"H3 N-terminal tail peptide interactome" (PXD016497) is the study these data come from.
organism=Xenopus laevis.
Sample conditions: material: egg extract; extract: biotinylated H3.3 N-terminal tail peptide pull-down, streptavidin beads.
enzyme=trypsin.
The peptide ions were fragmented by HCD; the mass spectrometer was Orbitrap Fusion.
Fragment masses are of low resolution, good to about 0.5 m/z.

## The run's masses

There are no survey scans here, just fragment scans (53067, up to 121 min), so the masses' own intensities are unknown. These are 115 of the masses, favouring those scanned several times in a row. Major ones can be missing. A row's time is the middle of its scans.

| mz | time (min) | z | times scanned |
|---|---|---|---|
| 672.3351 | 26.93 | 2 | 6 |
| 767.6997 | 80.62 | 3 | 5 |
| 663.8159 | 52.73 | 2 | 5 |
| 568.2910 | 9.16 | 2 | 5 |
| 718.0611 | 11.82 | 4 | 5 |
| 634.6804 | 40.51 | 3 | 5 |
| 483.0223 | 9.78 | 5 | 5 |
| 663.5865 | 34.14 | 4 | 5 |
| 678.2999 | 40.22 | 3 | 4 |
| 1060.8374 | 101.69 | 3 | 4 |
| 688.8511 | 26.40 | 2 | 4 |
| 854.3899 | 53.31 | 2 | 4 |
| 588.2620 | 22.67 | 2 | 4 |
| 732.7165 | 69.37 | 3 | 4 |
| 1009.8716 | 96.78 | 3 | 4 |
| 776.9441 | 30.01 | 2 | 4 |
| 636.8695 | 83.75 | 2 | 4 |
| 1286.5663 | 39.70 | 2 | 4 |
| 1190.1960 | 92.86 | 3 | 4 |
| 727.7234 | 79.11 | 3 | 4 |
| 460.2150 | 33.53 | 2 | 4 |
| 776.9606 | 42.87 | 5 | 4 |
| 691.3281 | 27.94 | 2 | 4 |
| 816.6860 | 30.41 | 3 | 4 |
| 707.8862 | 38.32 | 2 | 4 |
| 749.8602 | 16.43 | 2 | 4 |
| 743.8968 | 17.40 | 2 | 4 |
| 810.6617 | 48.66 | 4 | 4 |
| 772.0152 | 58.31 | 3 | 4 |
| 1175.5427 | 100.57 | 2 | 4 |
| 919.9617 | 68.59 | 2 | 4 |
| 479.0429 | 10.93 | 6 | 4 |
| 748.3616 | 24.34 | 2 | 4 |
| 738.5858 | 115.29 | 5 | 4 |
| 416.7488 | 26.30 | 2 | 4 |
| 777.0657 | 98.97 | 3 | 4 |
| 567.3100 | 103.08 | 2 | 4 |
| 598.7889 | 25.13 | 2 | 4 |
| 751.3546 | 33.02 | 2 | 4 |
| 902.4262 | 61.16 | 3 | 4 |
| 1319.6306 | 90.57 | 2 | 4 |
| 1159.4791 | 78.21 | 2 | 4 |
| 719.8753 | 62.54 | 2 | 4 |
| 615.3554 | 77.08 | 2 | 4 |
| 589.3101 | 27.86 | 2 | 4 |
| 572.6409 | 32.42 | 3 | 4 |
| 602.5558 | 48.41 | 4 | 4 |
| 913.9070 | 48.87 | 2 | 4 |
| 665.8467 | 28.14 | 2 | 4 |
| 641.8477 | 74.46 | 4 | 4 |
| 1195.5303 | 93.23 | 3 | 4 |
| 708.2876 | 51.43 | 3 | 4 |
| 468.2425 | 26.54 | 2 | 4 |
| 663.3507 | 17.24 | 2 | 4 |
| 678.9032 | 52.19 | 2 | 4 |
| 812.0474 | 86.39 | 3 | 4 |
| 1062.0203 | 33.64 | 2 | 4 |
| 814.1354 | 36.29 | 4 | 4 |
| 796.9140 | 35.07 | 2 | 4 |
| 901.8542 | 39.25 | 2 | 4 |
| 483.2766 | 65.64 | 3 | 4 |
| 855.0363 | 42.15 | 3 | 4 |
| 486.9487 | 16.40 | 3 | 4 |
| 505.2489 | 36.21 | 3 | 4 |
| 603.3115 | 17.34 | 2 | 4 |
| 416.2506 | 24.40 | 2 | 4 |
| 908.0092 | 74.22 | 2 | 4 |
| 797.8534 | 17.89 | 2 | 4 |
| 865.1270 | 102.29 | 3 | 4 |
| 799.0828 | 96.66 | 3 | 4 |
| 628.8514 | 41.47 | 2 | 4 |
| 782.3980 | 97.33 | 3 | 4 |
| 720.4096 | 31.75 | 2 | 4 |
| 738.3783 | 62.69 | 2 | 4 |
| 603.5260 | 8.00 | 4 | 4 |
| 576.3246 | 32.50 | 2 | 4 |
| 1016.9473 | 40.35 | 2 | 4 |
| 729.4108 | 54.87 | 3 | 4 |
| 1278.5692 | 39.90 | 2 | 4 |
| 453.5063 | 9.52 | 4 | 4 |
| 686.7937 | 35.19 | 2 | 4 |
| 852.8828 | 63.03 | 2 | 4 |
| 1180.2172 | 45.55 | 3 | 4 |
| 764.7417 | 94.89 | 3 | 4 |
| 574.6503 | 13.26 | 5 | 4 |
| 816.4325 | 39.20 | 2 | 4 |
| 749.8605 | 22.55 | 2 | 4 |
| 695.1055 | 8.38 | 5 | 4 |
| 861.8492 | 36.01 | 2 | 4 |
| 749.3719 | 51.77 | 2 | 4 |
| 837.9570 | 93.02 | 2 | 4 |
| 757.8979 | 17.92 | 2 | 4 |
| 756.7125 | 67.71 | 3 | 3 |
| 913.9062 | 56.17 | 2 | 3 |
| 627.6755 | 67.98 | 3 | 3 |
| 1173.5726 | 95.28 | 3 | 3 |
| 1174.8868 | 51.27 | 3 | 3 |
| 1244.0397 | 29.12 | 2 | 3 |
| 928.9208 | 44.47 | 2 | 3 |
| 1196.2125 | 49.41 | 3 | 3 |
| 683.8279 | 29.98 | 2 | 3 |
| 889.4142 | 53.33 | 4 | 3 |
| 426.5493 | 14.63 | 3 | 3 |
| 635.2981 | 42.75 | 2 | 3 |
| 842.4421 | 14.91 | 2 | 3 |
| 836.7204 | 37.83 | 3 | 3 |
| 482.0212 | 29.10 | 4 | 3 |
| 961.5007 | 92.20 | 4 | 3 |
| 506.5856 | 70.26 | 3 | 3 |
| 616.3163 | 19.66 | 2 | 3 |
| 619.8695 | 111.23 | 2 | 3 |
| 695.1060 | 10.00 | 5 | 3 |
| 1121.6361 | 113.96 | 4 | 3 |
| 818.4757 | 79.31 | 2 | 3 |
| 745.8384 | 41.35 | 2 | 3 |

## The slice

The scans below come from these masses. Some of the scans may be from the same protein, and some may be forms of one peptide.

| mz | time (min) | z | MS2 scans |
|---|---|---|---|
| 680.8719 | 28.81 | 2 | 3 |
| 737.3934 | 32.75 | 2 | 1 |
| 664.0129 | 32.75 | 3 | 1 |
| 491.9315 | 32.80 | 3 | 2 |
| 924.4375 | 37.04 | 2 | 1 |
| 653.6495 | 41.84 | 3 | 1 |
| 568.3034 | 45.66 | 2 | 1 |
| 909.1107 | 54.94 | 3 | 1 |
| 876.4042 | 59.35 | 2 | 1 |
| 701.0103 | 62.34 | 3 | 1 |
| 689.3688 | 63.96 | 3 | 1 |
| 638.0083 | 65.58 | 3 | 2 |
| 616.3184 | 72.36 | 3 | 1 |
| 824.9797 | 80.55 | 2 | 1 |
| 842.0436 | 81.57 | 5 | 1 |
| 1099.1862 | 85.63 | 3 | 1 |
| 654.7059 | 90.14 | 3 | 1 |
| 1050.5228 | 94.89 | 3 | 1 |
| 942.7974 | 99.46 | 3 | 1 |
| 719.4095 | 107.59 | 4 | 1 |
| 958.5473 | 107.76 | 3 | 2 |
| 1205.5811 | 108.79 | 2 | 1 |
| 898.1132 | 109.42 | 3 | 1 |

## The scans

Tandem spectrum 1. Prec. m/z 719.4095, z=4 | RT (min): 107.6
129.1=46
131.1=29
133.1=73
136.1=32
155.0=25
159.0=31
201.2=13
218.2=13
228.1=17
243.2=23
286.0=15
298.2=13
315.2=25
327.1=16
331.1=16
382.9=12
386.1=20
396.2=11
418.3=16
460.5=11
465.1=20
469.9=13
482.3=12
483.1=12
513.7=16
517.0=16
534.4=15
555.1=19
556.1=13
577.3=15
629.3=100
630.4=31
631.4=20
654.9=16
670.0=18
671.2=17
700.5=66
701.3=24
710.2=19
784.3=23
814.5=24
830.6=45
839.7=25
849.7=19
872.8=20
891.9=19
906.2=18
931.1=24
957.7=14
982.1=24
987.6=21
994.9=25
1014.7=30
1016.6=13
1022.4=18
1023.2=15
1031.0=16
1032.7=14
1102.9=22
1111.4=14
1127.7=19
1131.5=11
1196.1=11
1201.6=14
Marked peaks: none
Match: unknown

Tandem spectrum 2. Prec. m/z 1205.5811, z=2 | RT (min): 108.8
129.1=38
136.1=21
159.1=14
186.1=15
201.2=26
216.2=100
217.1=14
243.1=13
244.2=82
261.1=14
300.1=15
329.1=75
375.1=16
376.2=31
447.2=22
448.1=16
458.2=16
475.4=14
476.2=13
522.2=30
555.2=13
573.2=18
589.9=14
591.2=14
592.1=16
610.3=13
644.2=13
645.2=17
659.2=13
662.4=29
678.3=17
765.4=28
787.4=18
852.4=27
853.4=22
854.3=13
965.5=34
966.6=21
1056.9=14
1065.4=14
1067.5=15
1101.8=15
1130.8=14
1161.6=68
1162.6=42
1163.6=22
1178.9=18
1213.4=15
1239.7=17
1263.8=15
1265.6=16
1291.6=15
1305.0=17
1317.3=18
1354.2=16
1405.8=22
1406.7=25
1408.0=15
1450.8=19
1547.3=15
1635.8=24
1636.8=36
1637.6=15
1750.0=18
Marked peaks:
129.1	y1-H2O
216.2	b2
244.2	y2
329.1	b3
375.1	y3
458.2	b4-H2O
476.2	b4
522.2	y4
573.2	b5-H2O
591.2	b5
644.2	b6-H2O
645.2	b6-NH3
662.4	b6
678.3	y6
765.4	y7
852.4	y8
965.5	y9
966.6	y9 isotope
1161.6	y11
1162.6	y11 isotope
1405.8	y13
1635.8	y15
Match: SQLFDALDDDEPVLSSGVFMPK
Reliability: 99%
Source protein: Nuclear pore complex protein Nup98-Nup96 (nup98l.L, A0A8J1MAR3)

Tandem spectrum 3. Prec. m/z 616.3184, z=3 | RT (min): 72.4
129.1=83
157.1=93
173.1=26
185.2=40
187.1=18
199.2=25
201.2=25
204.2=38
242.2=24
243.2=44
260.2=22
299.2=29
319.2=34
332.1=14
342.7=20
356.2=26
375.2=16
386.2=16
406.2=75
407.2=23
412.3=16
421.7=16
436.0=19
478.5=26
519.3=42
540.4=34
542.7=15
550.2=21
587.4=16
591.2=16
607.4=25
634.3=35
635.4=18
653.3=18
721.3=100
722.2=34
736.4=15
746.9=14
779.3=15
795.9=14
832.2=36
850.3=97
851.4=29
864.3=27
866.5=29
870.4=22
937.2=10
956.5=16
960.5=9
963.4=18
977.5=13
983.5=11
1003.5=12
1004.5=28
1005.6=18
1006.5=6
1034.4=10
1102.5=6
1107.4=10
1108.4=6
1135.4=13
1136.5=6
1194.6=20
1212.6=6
Marked peaks:
129.1	y1-H2O
157.1	a2
185.2	b2
187.1	y2-NH3
204.2	y2
260.2	y5++
319.2	y3
406.2	y4
407.2	y4 isotope
519.3	y5
540.4	b5
607.4	b12++
634.3	y6
653.3	b6
721.3	y7
722.2	y7 isotope
832.2	y16++
850.3	y8
851.4	y8 isotope
866.5	b9-H2O
963.4	y9
1107.4	y11
1108.4	y11 isotope
1194.6	y12
Match: AILQNLSGSLESDISDGK
Reliability: 99%
Source protein: LOC100037176 protein (LOC100037176, A2VD69)

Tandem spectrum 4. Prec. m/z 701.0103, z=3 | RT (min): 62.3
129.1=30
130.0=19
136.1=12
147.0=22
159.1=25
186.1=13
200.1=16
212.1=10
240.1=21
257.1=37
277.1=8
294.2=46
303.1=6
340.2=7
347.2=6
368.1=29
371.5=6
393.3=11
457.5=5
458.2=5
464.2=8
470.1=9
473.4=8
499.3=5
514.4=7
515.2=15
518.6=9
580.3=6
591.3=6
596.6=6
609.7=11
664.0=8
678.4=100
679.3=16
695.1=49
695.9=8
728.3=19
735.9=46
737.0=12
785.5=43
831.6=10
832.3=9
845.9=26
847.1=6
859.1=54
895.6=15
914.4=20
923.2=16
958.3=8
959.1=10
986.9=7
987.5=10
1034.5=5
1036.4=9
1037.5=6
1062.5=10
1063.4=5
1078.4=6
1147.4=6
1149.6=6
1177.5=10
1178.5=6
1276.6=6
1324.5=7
Marked peaks:
129.1	y1-H2O or b3++
136.1	Imm-Y
147.0	y1
159.1	Imm-W
186.1	b2
240.1	b3-NH3
257.1	b3
277.1	y2-NH3
294.2	y2
368.1	b4-NH3
393.3	y3
470.1	y8++
514.4	b5-H2O
515.2	b5-NH3
518.6	y9++
678.4	y11++
695.1	prec-H2O+++
728.3	b7-H2O
735.9	y12++
785.5	y13++
845.9	b15-H2O++
859.1	y14++
895.6	b16-H2O++
923.2	y15++
958.3	y16++
986.9	y17++
1036.4	y9
1037.5	y9 isotope
Match: QGAQFVDYRPESGSWVFK
Reliability: 99%
Source protein: Nuclear pore complex protein Nup98-Nup96 (nup98l.L, A0A8J1MAR3)

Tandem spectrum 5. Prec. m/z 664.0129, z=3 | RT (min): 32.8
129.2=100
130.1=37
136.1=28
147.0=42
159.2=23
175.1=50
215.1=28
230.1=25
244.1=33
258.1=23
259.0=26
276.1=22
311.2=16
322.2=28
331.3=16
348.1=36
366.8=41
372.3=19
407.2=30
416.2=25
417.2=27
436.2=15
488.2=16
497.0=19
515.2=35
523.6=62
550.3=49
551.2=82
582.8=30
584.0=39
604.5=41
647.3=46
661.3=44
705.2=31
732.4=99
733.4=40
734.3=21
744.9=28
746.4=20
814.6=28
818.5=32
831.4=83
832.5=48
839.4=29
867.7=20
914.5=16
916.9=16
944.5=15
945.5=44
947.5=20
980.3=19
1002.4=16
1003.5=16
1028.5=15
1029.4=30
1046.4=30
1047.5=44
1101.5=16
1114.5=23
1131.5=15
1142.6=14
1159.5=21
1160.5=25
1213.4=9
Marked peaks:
129.2	b2++
147.0	y1
331.3	y5++
366.8	y6++
416.2	y3-H2O or y7++
417.2	y3-NH3
523.6	y9++ or b9++
661.3	y5
732.4	y6
733.4	y6 isotope
831.4	y7
832.5	y7 isotope
867.7	y15++
944.5	y8
945.5	b8
1046.4	b9
1142.6	y10-H2O
1159.5	b10
1160.5	y10
Match: KQVNNMDDTIVALNMRK
Reliability: 99%
Source protein: Nuclear pore complex protein Nup98-Nup96 (nup98l.L, A0A8J1MAR3)

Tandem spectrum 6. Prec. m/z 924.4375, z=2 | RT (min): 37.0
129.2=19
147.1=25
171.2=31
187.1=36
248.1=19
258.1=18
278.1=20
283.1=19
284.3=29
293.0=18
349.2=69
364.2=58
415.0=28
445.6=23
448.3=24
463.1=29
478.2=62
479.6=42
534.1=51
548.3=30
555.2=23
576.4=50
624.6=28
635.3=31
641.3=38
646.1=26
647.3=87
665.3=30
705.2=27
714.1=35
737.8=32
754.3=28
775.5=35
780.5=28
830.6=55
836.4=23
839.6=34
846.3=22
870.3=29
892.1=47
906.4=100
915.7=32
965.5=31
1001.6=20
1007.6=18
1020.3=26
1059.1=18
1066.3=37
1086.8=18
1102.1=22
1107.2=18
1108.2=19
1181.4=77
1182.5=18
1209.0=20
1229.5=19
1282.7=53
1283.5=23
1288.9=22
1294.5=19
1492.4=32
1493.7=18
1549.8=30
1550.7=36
Marked peaks:
129.2	y1-H2O
147.1	y1
171.2	b2
248.1	y2
448.3	y4
534.1	y9++
548.3	b6-H2O
576.4	y5
705.2	y6
775.5	y14++
836.4	y7
839.6	y15++
915.7	prec-H2O++
965.5	y8
1066.3	y9
1181.4	y10
1182.5	y10 isotope
1282.7	y11
1283.5	y11 isotope
1492.4	y13
1549.8	y14
1550.7	y14 isotope
Match: VAQGPLTDTEMEQAETK
Reliability: 99%
Source protein: Germinal-center associated nuclear protein (mcm3ap.L, A0A1L8EWK2)

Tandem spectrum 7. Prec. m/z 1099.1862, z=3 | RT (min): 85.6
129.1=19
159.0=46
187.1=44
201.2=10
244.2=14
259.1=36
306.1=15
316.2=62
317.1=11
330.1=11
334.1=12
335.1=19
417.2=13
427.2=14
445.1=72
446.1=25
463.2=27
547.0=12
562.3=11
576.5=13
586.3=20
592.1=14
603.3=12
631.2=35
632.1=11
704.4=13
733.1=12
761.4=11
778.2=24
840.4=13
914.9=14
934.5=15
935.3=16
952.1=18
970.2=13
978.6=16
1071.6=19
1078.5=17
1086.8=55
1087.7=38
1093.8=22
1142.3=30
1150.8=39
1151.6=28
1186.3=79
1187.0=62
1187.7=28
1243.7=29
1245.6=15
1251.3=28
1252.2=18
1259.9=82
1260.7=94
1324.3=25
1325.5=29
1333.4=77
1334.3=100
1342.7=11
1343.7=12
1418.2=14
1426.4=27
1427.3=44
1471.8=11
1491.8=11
Marked peaks:
129.1	y1-H2O
187.1	b2
316.2	b3
335.1	y3
417.2	a4 or y7++
427.2	b4-H2O
445.1	b4
446.1	b4 isotope
463.2	y4
603.3	a5
631.2	b5
632.1	b5 isotope
704.4	y6
778.2	b6
934.5	y8
978.6	y17++
1071.6	y9
1086.8	y19++
1150.8	y20++
1186.3	y21++
1243.7	y11
1259.9	y22++
1324.3	y23-H2O++
1333.4	y23++
1342.7	y12
1426.4	y24++
1471.8	y13
Match: DAEEWFFAQSEELNKEVATHTEQIQTSK
Reliability: 99%
Source protein: Keratin, type I cytoskeletal 19 (XELAEV_18043110mg, A0A974H2I0) (or a close relative)

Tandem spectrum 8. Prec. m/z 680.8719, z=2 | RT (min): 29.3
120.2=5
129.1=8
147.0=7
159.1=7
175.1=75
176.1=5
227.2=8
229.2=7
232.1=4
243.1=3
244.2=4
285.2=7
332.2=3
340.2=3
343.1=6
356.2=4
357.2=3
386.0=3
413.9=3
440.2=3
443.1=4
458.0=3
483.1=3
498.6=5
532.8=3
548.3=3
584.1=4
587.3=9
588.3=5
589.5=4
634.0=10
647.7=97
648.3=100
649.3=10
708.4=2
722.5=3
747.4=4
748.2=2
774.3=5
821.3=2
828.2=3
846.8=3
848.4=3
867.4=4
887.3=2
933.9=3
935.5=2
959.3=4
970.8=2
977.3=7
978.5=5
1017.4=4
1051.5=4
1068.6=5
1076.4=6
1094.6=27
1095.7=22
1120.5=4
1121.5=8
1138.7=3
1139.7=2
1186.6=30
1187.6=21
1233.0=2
Marked peaks: none
Match: no peptide assigned

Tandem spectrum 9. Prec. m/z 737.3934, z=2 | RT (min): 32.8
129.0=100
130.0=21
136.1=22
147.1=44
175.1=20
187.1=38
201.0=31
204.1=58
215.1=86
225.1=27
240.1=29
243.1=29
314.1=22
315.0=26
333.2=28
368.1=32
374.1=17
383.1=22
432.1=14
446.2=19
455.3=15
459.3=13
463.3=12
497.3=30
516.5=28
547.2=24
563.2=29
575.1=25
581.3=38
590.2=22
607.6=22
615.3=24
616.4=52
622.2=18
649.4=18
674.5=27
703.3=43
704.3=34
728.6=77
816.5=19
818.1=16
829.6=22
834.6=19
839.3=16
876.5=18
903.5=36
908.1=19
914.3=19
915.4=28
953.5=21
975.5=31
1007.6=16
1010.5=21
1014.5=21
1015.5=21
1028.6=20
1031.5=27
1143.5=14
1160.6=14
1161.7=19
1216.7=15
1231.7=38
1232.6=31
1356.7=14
Marked peaks:
129.0	y1-H2O
147.1	y1
187.1	y2-NH3
204.1	y2
215.1	a2
225.1	b2-H2O
243.1	b2
314.1	b3
333.2	y3
446.2	y4
516.5	y9++
581.3	y10++
616.4	y11++
703.3	y6
728.6	prec-H2O++
816.5	y7
903.5	y8
1010.5	b9-H2O
1014.5	y9-NH3
1028.6	b9
1031.5	y9
1160.6	y10
1231.7	y11
1232.6	y11 isotope
Match: ELAEQSIKEIEGK
Reliability: 99%
Source protein: Transketolase (tkt.L, Q6PAD4)

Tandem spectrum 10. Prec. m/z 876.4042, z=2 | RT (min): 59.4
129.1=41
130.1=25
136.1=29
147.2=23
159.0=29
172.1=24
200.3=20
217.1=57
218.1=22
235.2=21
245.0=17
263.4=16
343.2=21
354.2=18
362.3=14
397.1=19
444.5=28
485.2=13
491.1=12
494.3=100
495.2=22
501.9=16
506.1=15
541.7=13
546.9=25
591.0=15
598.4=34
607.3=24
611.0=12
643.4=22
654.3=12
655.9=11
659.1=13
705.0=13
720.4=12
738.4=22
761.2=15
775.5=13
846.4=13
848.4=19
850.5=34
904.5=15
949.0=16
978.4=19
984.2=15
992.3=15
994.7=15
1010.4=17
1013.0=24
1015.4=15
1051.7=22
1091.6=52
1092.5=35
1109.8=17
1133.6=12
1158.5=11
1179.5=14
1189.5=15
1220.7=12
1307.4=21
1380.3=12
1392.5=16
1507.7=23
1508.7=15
Marked peaks:
129.1	y1-H2O
136.1	Imm-Y
147.2	y1
217.1	a2
245.0	b2
397.1	y3
494.3	y4
495.2	y4 isotope
607.3	y5
611.0	y10++
720.4	y6-H2O
738.4	y6
994.7	y8
1091.6	y9
1092.5	y9 isotope
1220.7	y10
1392.5	y12
1507.7	y13
1508.7	y13 isotope
Match: MLDGDEPQQMLPSYK
Reliability: 99%
Source protein: DNA topoisomerase 2 (top2a.L, Q6INT0)

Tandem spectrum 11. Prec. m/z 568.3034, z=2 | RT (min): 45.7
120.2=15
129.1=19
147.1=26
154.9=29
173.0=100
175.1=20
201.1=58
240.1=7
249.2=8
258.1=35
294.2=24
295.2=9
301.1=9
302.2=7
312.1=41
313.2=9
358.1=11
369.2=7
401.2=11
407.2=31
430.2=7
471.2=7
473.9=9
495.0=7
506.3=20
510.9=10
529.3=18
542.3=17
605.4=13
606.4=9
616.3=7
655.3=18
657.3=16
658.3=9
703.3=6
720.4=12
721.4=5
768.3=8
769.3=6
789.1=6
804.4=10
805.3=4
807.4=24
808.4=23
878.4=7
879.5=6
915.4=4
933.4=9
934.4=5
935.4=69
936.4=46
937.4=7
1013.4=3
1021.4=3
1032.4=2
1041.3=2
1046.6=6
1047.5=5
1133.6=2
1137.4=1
Marked peaks:
120.2	Imm-F
129.1	y1-H2O
147.1	y1
173.0	a2
201.1	b2
240.1	b3-H2O
258.1	b3
294.2	y2
301.1	a4
407.2	y3
506.3	y4
605.4	y5
703.3	y6-NH3
720.4	y6
721.4	y6 isotope
807.4	y7
878.4	y8
935.4	y9
936.4	y9 isotope
1046.6	y10-H2O
Match: AEGASDVVLFK
Reliability: 99%
Source protein: Phenylalanine--tRNA ligase beta subunit (farsb.L, Q7T0M8)

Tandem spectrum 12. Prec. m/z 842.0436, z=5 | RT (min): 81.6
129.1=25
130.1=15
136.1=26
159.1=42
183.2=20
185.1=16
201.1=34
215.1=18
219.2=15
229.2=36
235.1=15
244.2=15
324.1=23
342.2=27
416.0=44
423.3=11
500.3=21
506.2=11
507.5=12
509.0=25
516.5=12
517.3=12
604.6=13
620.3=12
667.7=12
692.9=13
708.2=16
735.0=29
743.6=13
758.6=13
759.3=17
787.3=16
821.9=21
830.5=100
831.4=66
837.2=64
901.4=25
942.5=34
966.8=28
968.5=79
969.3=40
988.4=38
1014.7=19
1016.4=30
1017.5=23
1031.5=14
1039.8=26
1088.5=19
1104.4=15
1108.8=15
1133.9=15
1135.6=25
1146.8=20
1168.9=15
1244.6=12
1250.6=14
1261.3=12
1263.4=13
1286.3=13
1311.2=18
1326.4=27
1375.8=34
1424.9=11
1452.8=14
Marked peaks:
136.1	Imm-Y
159.1	Imm-W
201.1	a2
229.2	b2
324.1	b3-H2O
342.2	b3
416.0	y7++
423.3	b4-H2O
509.0	y8++
620.3	y5
830.5	y7
831.4	y7 isotope
837.2	y14++
968.5	y26+++
1016.4	y8
1017.5	y8 isotope
1244.6	y10
Match: EVIVYVDDQNKPPLGEGLNRPAQVTLDEVWPIDKTTR isolated at M+1
Reliability: 85%
Alternative assignments: another sequence or form - 15%
Source protein: Nuclear pore complex protein Nup98-Nup96 (nup98l.L, A0A8J1MAR3)

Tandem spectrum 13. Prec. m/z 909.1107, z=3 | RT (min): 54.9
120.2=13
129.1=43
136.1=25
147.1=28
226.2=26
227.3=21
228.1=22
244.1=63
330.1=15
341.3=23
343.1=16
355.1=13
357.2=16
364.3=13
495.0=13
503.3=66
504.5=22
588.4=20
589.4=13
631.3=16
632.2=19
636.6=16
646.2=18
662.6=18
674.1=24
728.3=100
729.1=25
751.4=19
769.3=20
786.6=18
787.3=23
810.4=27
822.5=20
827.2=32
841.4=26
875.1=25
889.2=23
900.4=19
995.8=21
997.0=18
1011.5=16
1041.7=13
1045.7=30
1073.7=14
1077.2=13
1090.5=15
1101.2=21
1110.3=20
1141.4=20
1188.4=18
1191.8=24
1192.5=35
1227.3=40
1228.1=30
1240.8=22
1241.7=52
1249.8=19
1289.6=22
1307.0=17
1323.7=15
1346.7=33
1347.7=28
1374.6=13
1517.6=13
Marked peaks:
120.2	Imm-F
129.1	y1-H2O
136.1	Imm-Y
147.1	y1
228.1	b2
495.0	y9++
503.3	y5
504.5	y5 isotope
631.3	y6
662.6	y12++
728.3	y7
769.3	y14++
810.4	b7-H2O
827.2	y15++
841.4	y8
1045.7	y10
1188.4	b10
1240.8	y22-H2O++
1249.8	y22++
1289.6	b11
1307.0	y23++
1323.7	y12
1517.6	b13
Match: LNAEEDRNMDTIDYGFLPKPTSAK
Reliability: 99%
Source protein: Nuclear pore complex protein Nup98-Nup96 (nup98l.L, A0A8J1MAR3)

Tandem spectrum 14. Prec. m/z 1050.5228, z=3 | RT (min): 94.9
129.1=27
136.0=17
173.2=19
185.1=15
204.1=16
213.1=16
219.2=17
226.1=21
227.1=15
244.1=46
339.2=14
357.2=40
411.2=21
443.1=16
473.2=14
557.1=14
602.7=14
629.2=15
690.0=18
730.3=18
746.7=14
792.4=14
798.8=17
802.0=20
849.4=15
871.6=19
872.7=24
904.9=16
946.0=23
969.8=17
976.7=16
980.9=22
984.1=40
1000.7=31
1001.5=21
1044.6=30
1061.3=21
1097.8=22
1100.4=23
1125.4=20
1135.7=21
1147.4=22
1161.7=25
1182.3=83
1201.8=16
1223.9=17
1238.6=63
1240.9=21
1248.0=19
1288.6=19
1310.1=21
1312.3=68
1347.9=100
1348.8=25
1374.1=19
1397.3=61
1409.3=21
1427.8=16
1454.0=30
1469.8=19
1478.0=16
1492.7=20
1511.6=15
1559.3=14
Marked peaks:
129.1	y1-H2O
204.1	y2
226.1	b2-H2O
244.1	b2
339.2	b3-H2O
357.2	b3
946.0	y17++
969.8	y26+++
1044.6	prec-H2O+++
1182.3	y21++
1238.6	y22++
1312.3	y23++
1347.9	y24++
1397.3	y25++
1454.0	y26++
1511.6	y27++
Match: QDLVAFIDELDSLEAKEREEESQSLAGK
Reliability: 90%
Source protein: DNA topoisomerase 2 (top2a.L, Q6INT0)

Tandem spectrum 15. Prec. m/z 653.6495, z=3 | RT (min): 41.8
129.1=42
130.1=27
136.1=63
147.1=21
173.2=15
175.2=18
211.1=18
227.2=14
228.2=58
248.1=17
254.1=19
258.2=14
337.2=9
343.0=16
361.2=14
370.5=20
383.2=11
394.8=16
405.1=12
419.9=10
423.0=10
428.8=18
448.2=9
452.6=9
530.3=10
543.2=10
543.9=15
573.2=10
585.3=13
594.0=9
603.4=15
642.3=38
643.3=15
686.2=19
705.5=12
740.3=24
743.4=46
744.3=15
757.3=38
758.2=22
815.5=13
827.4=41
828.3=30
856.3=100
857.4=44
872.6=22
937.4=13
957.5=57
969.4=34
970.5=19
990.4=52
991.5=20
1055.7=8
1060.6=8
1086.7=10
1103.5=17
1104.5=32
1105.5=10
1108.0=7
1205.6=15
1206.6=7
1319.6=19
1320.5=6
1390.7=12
Marked peaks:
129.1	y1-H2O
136.1	Imm-Y
147.1	y1
173.2	b3++
405.1	y3-H2O
423.0	y3
428.8	b8++
543.2	a5 or y9-H2O++
686.2	b6
740.3	y6
757.3	b7
758.2	b7 isotope
827.4	y7
856.3	b8
857.4	b8 isotope
969.4	b9
970.5	b9 isotope
990.4	y8
991.5	y8 isotope
1103.5	y9
Match: TSRPEDAVIYSSTEEFK
Reliability: 99%
Source protein: Transketolase (tkt.L, Q6PAD4)

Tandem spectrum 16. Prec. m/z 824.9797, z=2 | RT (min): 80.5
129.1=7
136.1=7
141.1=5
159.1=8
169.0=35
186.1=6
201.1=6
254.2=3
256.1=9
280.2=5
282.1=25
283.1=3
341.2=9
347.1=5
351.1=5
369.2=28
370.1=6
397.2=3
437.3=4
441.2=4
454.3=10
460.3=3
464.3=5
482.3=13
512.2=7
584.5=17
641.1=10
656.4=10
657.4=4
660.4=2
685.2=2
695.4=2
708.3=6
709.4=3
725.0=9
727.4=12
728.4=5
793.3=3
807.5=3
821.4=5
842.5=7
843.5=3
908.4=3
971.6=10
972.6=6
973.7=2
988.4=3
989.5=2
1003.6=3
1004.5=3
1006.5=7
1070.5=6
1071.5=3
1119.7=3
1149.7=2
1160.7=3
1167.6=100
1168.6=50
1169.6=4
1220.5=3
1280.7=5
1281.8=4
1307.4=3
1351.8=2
Marked peaks:
129.1	y1-H2O
201.1	b2
280.2	b3-H2O
341.2	a4
347.1	y3
351.1	b4-H2O
369.2	b4
370.1	b4 isotope
454.3	a5
460.3	y4
464.3	b5-H2O
482.3	b5
584.5	y11++
641.1	y12++
656.4	y6
657.4	y6 isotope
660.4	b7-H2O
725.0	y14++
727.4	y7
728.4	y7 isotope
807.5	b8
842.5	y8
843.5	y8 isotope
971.6	y9
972.6	y9 isotope
1070.5	y10
1071.5	y10 isotope
1149.7	y11-H2O
1167.6	y11
1168.6	y11 isotope
1280.7	y12
1281.8	y12 isotope
1351.8	y13
Match: LSPALPVEDAPVISIK
Reliability: 99%
Source protein: Transketolase (tkt.L, Q6PAD4)

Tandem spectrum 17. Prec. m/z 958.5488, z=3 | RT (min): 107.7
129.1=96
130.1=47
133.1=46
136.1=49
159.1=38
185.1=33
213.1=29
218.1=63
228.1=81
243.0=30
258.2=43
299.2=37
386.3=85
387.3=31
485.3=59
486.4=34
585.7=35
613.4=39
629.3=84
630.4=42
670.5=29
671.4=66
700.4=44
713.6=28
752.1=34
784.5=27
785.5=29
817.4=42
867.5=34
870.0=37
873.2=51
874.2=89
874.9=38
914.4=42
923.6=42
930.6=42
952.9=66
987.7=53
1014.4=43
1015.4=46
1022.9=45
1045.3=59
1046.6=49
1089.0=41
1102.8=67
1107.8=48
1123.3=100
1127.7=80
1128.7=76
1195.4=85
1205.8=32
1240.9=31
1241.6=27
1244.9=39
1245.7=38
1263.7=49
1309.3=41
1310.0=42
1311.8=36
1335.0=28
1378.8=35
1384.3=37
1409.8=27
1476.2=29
Marked peaks:
129.1	y1-H2O
218.1	y2
243.0	b5++
258.2	b3
386.3	b4
387.3	b4 isotope
485.3	b5
629.3	y6
630.4	y6 isotope
671.4	b6
700.4	y7
784.5	b7
817.4	b15++
873.2	y24+++
874.2	b16++
930.6	b17++
952.9	prec-H2O+++
987.7	b18++
1123.3	b21++
1127.7	y11
1195.4	y22++
1240.9	y12
1244.9	y23++
1409.8	b13
Match: SAVQVWLKDGIVLSHLINSLAPNSIAK
Reliability: 99%
Source protein: Transgelin (tagln2.L, A0A1L8FCQ5)

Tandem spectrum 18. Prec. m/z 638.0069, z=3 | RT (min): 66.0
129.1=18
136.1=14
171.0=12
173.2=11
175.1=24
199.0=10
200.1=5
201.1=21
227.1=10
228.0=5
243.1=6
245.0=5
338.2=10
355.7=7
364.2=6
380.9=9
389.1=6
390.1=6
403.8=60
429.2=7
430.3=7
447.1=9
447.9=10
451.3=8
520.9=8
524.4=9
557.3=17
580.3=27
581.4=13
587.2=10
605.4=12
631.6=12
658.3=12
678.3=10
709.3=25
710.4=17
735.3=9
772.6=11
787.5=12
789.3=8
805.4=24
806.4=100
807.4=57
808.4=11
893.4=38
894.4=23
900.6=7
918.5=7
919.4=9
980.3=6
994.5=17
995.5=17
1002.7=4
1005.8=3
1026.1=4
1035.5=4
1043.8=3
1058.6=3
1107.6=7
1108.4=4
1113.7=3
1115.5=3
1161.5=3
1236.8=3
Marked peaks:
136.1	Imm-Y
173.2	a2
175.1	y1
201.1	b2
338.2	y2
447.1	y7++
451.3	y3
557.3	b5
580.3	y4
581.4	y4 isotope
605.4	y15+++
658.3	b6
678.3	y11++
709.3	y5
787.5	b7-H2O
789.3	y6-NH3
805.4	b7
806.4	y6
807.4	y6 isotope
893.4	y7
894.4	y7 isotope
900.6	b8-H2O
918.5	b8
994.5	y8
1107.6	y9
Match: VTIKDTFLTSPEELYR
Reliability: 99%
Source protein: Activator of 90 kDa heat shock protein ATPase homolog 1 (ahsa1.L, Q6GQ65)

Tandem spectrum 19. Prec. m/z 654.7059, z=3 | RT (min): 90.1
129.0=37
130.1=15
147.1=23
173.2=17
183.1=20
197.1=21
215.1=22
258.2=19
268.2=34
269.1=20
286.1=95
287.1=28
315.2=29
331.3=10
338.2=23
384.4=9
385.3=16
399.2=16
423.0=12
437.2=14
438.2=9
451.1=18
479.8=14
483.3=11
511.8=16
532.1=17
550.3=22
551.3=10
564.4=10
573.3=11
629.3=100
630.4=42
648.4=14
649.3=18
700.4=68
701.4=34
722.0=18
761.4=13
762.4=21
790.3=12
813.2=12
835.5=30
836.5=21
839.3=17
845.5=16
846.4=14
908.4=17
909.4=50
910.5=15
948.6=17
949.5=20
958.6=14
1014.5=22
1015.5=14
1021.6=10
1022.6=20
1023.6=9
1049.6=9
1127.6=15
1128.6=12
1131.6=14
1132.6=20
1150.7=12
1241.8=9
Compared with scan 17, this peptide measures about 911.53 Da lighter. The peaks in common include scan 17's y6, y7 and y11. Shifted by that mass, divided by the ion's charge: that scan's b18++ to 532.1 (b10++ here).
Marked peaks:
129.0	y1-H2O
147.1	y1
258.2	a3
268.2	b3-H2O
286.1	b3
315.2	y6++
331.3	y3
385.3	b4
532.1	b10++
564.4	y11++
629.3	y6
630.4	y6 isotope
700.4	y7
701.4	y7 isotope
835.5	b8
839.3	y16++
908.4	b18++
948.6	b9
1014.5	y10
1015.5	y10 isotope
1127.6	y11
1128.6	y11 isotope
1131.6	b11-H2O
Match: DGIVLSHLINSLAPNSIAK
Reliability: 99%
Source protein: Transgelin (tagln2.L, A0A1L8FCQ5)

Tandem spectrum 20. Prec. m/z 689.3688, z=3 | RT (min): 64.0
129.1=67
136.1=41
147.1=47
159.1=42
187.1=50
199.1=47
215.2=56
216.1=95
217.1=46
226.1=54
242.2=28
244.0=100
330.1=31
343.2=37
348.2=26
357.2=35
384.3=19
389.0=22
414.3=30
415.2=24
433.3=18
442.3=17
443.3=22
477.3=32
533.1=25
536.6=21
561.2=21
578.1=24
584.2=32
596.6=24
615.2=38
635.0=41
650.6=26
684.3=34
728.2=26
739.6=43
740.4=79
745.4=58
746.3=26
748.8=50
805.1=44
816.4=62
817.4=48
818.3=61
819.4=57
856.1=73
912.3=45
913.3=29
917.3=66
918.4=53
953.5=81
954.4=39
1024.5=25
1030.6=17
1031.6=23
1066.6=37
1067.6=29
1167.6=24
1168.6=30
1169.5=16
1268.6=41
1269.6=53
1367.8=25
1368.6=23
Marked peaks:
216.1	a2
244.0	b2
357.2	b3
477.3	y8++
561.2	y4
584.2	y10++
635.0	y11++
684.3	y12++
728.2	y6-NH3
745.4	y6
746.3	y6 isotope
748.8	y13++
805.1	y14++
816.4	y7
818.3	b15++
912.3	y16++
953.5	y8
954.4	y8 isotope
1066.6	y9
1067.6	y9 isotope
1167.6	y10
1268.6	y11
1367.8	y12
1368.6	y12 isotope
Match: NELTLQVTTLHAALEQER
Reliability: 99%
Source protein: G kinase-anchoring protein 1-B (gkap1-b, Q8AVX1) (or a close relative)

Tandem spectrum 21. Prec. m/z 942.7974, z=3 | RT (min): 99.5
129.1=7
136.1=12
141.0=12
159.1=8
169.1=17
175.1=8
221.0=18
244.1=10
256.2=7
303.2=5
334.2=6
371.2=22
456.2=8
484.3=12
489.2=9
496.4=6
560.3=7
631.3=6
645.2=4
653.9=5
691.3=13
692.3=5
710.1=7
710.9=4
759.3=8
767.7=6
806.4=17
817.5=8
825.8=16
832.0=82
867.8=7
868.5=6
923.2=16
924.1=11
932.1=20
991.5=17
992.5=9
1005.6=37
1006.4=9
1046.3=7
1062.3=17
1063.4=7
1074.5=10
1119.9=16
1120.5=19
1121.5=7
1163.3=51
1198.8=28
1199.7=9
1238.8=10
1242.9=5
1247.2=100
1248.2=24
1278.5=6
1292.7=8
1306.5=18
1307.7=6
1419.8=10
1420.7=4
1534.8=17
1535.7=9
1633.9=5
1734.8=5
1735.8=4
Marked peaks:
136.1	Imm-Y
159.1	Imm-W
175.1	y1
221.0	b2
303.2	y2
334.2	b3
484.3	b5-H2O
489.2	y4
496.4	y9++
560.3	y5
653.9	y11++
691.3	y6
692.3	y6 isotope
806.4	y7
832.0	y22+++
867.8	y15++
923.2	y16-H2O++
932.1	y16++
991.5	y9
992.5	y9 isotope
1005.6	y17++
1062.3	y18++
1074.5	b10-H2O
1119.9	y19++
1120.5	y10
1121.5	y10 isotope
1163.3	y20++
1198.8	y21++
1247.2	y22++
1292.7	b12
1306.5	y11
1307.7	y11 isotope
1419.8	y12
1420.7	y12 isotope
1534.8	y13
1535.7	y13 isotope
1633.9	y14
1734.8	y15
1735.8	y15 isotope
Match: YGIPASDLFQTVDLWEGKDMASVQR
Reliability: 99%
Source protein: Transgelin (tagln2.L, A0A1L8FCQ5)

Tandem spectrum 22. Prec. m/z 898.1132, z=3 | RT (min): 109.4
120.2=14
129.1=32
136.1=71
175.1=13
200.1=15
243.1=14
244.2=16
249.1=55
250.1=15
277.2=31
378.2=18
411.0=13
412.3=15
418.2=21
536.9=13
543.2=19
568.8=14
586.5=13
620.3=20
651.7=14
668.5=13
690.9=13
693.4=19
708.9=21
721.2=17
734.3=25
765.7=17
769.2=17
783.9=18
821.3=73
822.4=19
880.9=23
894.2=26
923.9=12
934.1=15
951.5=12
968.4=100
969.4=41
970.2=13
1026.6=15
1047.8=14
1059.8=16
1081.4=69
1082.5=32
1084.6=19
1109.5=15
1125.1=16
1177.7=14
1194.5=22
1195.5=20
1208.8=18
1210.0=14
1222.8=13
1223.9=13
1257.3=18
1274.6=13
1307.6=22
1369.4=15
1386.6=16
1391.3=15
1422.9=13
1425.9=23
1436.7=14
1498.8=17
Marked peaks:
136.1	Imm-Y
175.1	y1
249.1	a2
277.2	b2
378.2	b3
418.2	y3
620.3	y5
693.4	b11++
734.3	y6
821.3	y7
822.4	y7 isotope
968.4	y8
969.4	y8 isotope
1081.4	y9
1082.5	y9 isotope
1084.6	y18++
1194.5	y10
1195.5	y10 isotope
1208.8	y20++
1307.6	y11
1436.7	y12
1498.8	b12
Match: YLTFNDFINKELILFSNSDNER
Reliability: 99%
Source protein: DNA topoisomerase 2 (top2a.L, Q6INT0)

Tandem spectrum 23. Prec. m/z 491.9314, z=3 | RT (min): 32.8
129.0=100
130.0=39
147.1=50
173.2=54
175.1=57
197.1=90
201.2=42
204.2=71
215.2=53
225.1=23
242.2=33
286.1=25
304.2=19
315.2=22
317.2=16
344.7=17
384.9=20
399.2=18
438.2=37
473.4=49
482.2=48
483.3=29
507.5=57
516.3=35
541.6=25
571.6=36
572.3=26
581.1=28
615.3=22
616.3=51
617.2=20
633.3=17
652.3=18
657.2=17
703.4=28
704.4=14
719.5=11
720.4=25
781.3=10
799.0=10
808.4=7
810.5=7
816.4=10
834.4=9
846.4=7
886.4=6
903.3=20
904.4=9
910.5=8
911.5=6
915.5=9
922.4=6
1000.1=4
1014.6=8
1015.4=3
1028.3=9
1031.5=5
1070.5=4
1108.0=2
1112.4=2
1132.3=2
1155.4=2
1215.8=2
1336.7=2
Same neutral mass as scan 9, at another charge and at about the same time. Shared peaks include scan 9's y2, y6, y7, y8, y9, y9++, y10++ and y11++.
Marked peaks:
129.0	y1-H2O
147.1	y1
204.2	y2
215.2	a2
225.1	b2-H2O
286.1	a3 or b5++
315.2	y3-H2O
344.7	y9+++
516.3	y9++
571.6	b10++
572.3	y10-NH3++ or y10-H2O++
581.1	y10++
616.3	y11++
703.4	y6
704.4	y6 isotope
816.4	y7
886.4	y8-NH3
903.3	y8
904.4	y8 isotope
1014.6	y9-NH3
1015.4	y9-NH3 isotope
1028.3	b9
1031.5	y9
Match: ELAEQSIKEIEGK
Reliability: 99%
Source protein: Transketolase (tkt.L, Q6PAD4)

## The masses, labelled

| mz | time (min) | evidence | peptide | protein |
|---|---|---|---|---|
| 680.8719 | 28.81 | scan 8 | not assigned | - |
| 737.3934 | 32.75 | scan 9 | ELAEQSIKEIEGK | tkt.L |
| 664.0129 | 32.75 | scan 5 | KQVNNMDDTIVALNMRK | nup98l.L |
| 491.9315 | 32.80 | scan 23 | ELAEQSIKEIEGK | tkt.L |
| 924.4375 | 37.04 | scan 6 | VAQGPLTDTEMEQAETK | mcm3ap.L |
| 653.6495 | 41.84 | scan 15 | TSRPEDAVIYSSTEEFK | tkt.L |
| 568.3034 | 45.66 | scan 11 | AEGASDVVLFK | farsb.L |
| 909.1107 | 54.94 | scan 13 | LNAEEDRNMDTIDYGFLPKPTSAK | nup98l.L |
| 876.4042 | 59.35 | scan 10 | MLDGDEPQQMLPSYK | top2a.L |
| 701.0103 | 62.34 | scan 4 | QGAQFVDYRPESGSWVFK | nup98l.L |
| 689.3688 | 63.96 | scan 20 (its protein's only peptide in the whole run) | NELTLQVTTLHAALEQER | gkap1-b (or a close relative) (rests on one peptide) |
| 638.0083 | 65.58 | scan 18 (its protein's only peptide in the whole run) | VTIKDTFLTSPEELYR | ahsa1.L (rests on one peptide) |
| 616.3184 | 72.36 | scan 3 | AILQNLSGSLESDISDGK | LOC100037176 protein (A2VD69) |
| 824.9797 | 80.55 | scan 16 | LSPALPVEDAPVISIK | tkt.L |
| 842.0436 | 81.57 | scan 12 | EVIVYVDDQNKPPLGEGLNRPAQVTLDEVWPIDKTTR isolated at M+1 | nup98l.L |
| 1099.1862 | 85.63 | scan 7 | DAEEWFFAQSEELNKEVATHTEQIQTSK | Keratin, type I cytoskeletal 19 (A0A974H2I0) (or a close relative) |
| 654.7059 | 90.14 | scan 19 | DGIVLSHLINSLAPNSIAK | tagln2.L |
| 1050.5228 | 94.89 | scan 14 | QDLVAFIDELDSLEAKEREEESQSLAGK | top2a.L |
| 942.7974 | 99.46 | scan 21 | YGIPASDLFQTVDLWEGKDMASVQR | tagln2.L |
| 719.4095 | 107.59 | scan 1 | not assigned | - |
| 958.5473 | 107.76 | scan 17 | SAVQVWLKDGIVLSHLINSLAPNSIAK | tagln2.L |
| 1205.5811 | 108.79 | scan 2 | SQLFDALDDDEPVLSSGVFMPK | nup98l.L |
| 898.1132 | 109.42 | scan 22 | YLTFNDFINKELILFSNSDNER | top2a.L |

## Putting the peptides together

- Scans 2, 4, 5, 12 and 13: 5 peptides of Nuclear pore complex protein Nup98-Nup96 (nup98l.L, A0A8J1MAR3). These scans cover residues 575-596, 668-684, 783-819, 844-861 and 1141-1164 of its 1793 residues.
- Scans 9, 15, 16 and 23: 3 peptides of Transketolase (tkt.L, Q6PAD4). These scans cover residues 265-277, 284-299 and 472-488 of its 627 residues.
- Scans 10, 14 and 22: 3 peptides of DNA topoisomerase 2 (top2a.L, Q6INT0). These scans cover residues 690-711, 877-891 and 1159-1186 of its 1579 residues.
- Scans 17, 19 and 21: 3 peptides of Transgelin (tagln2.L, A0A1L8FCQ5). These scans cover residues 51-77 and 101-125 of its 197 residues.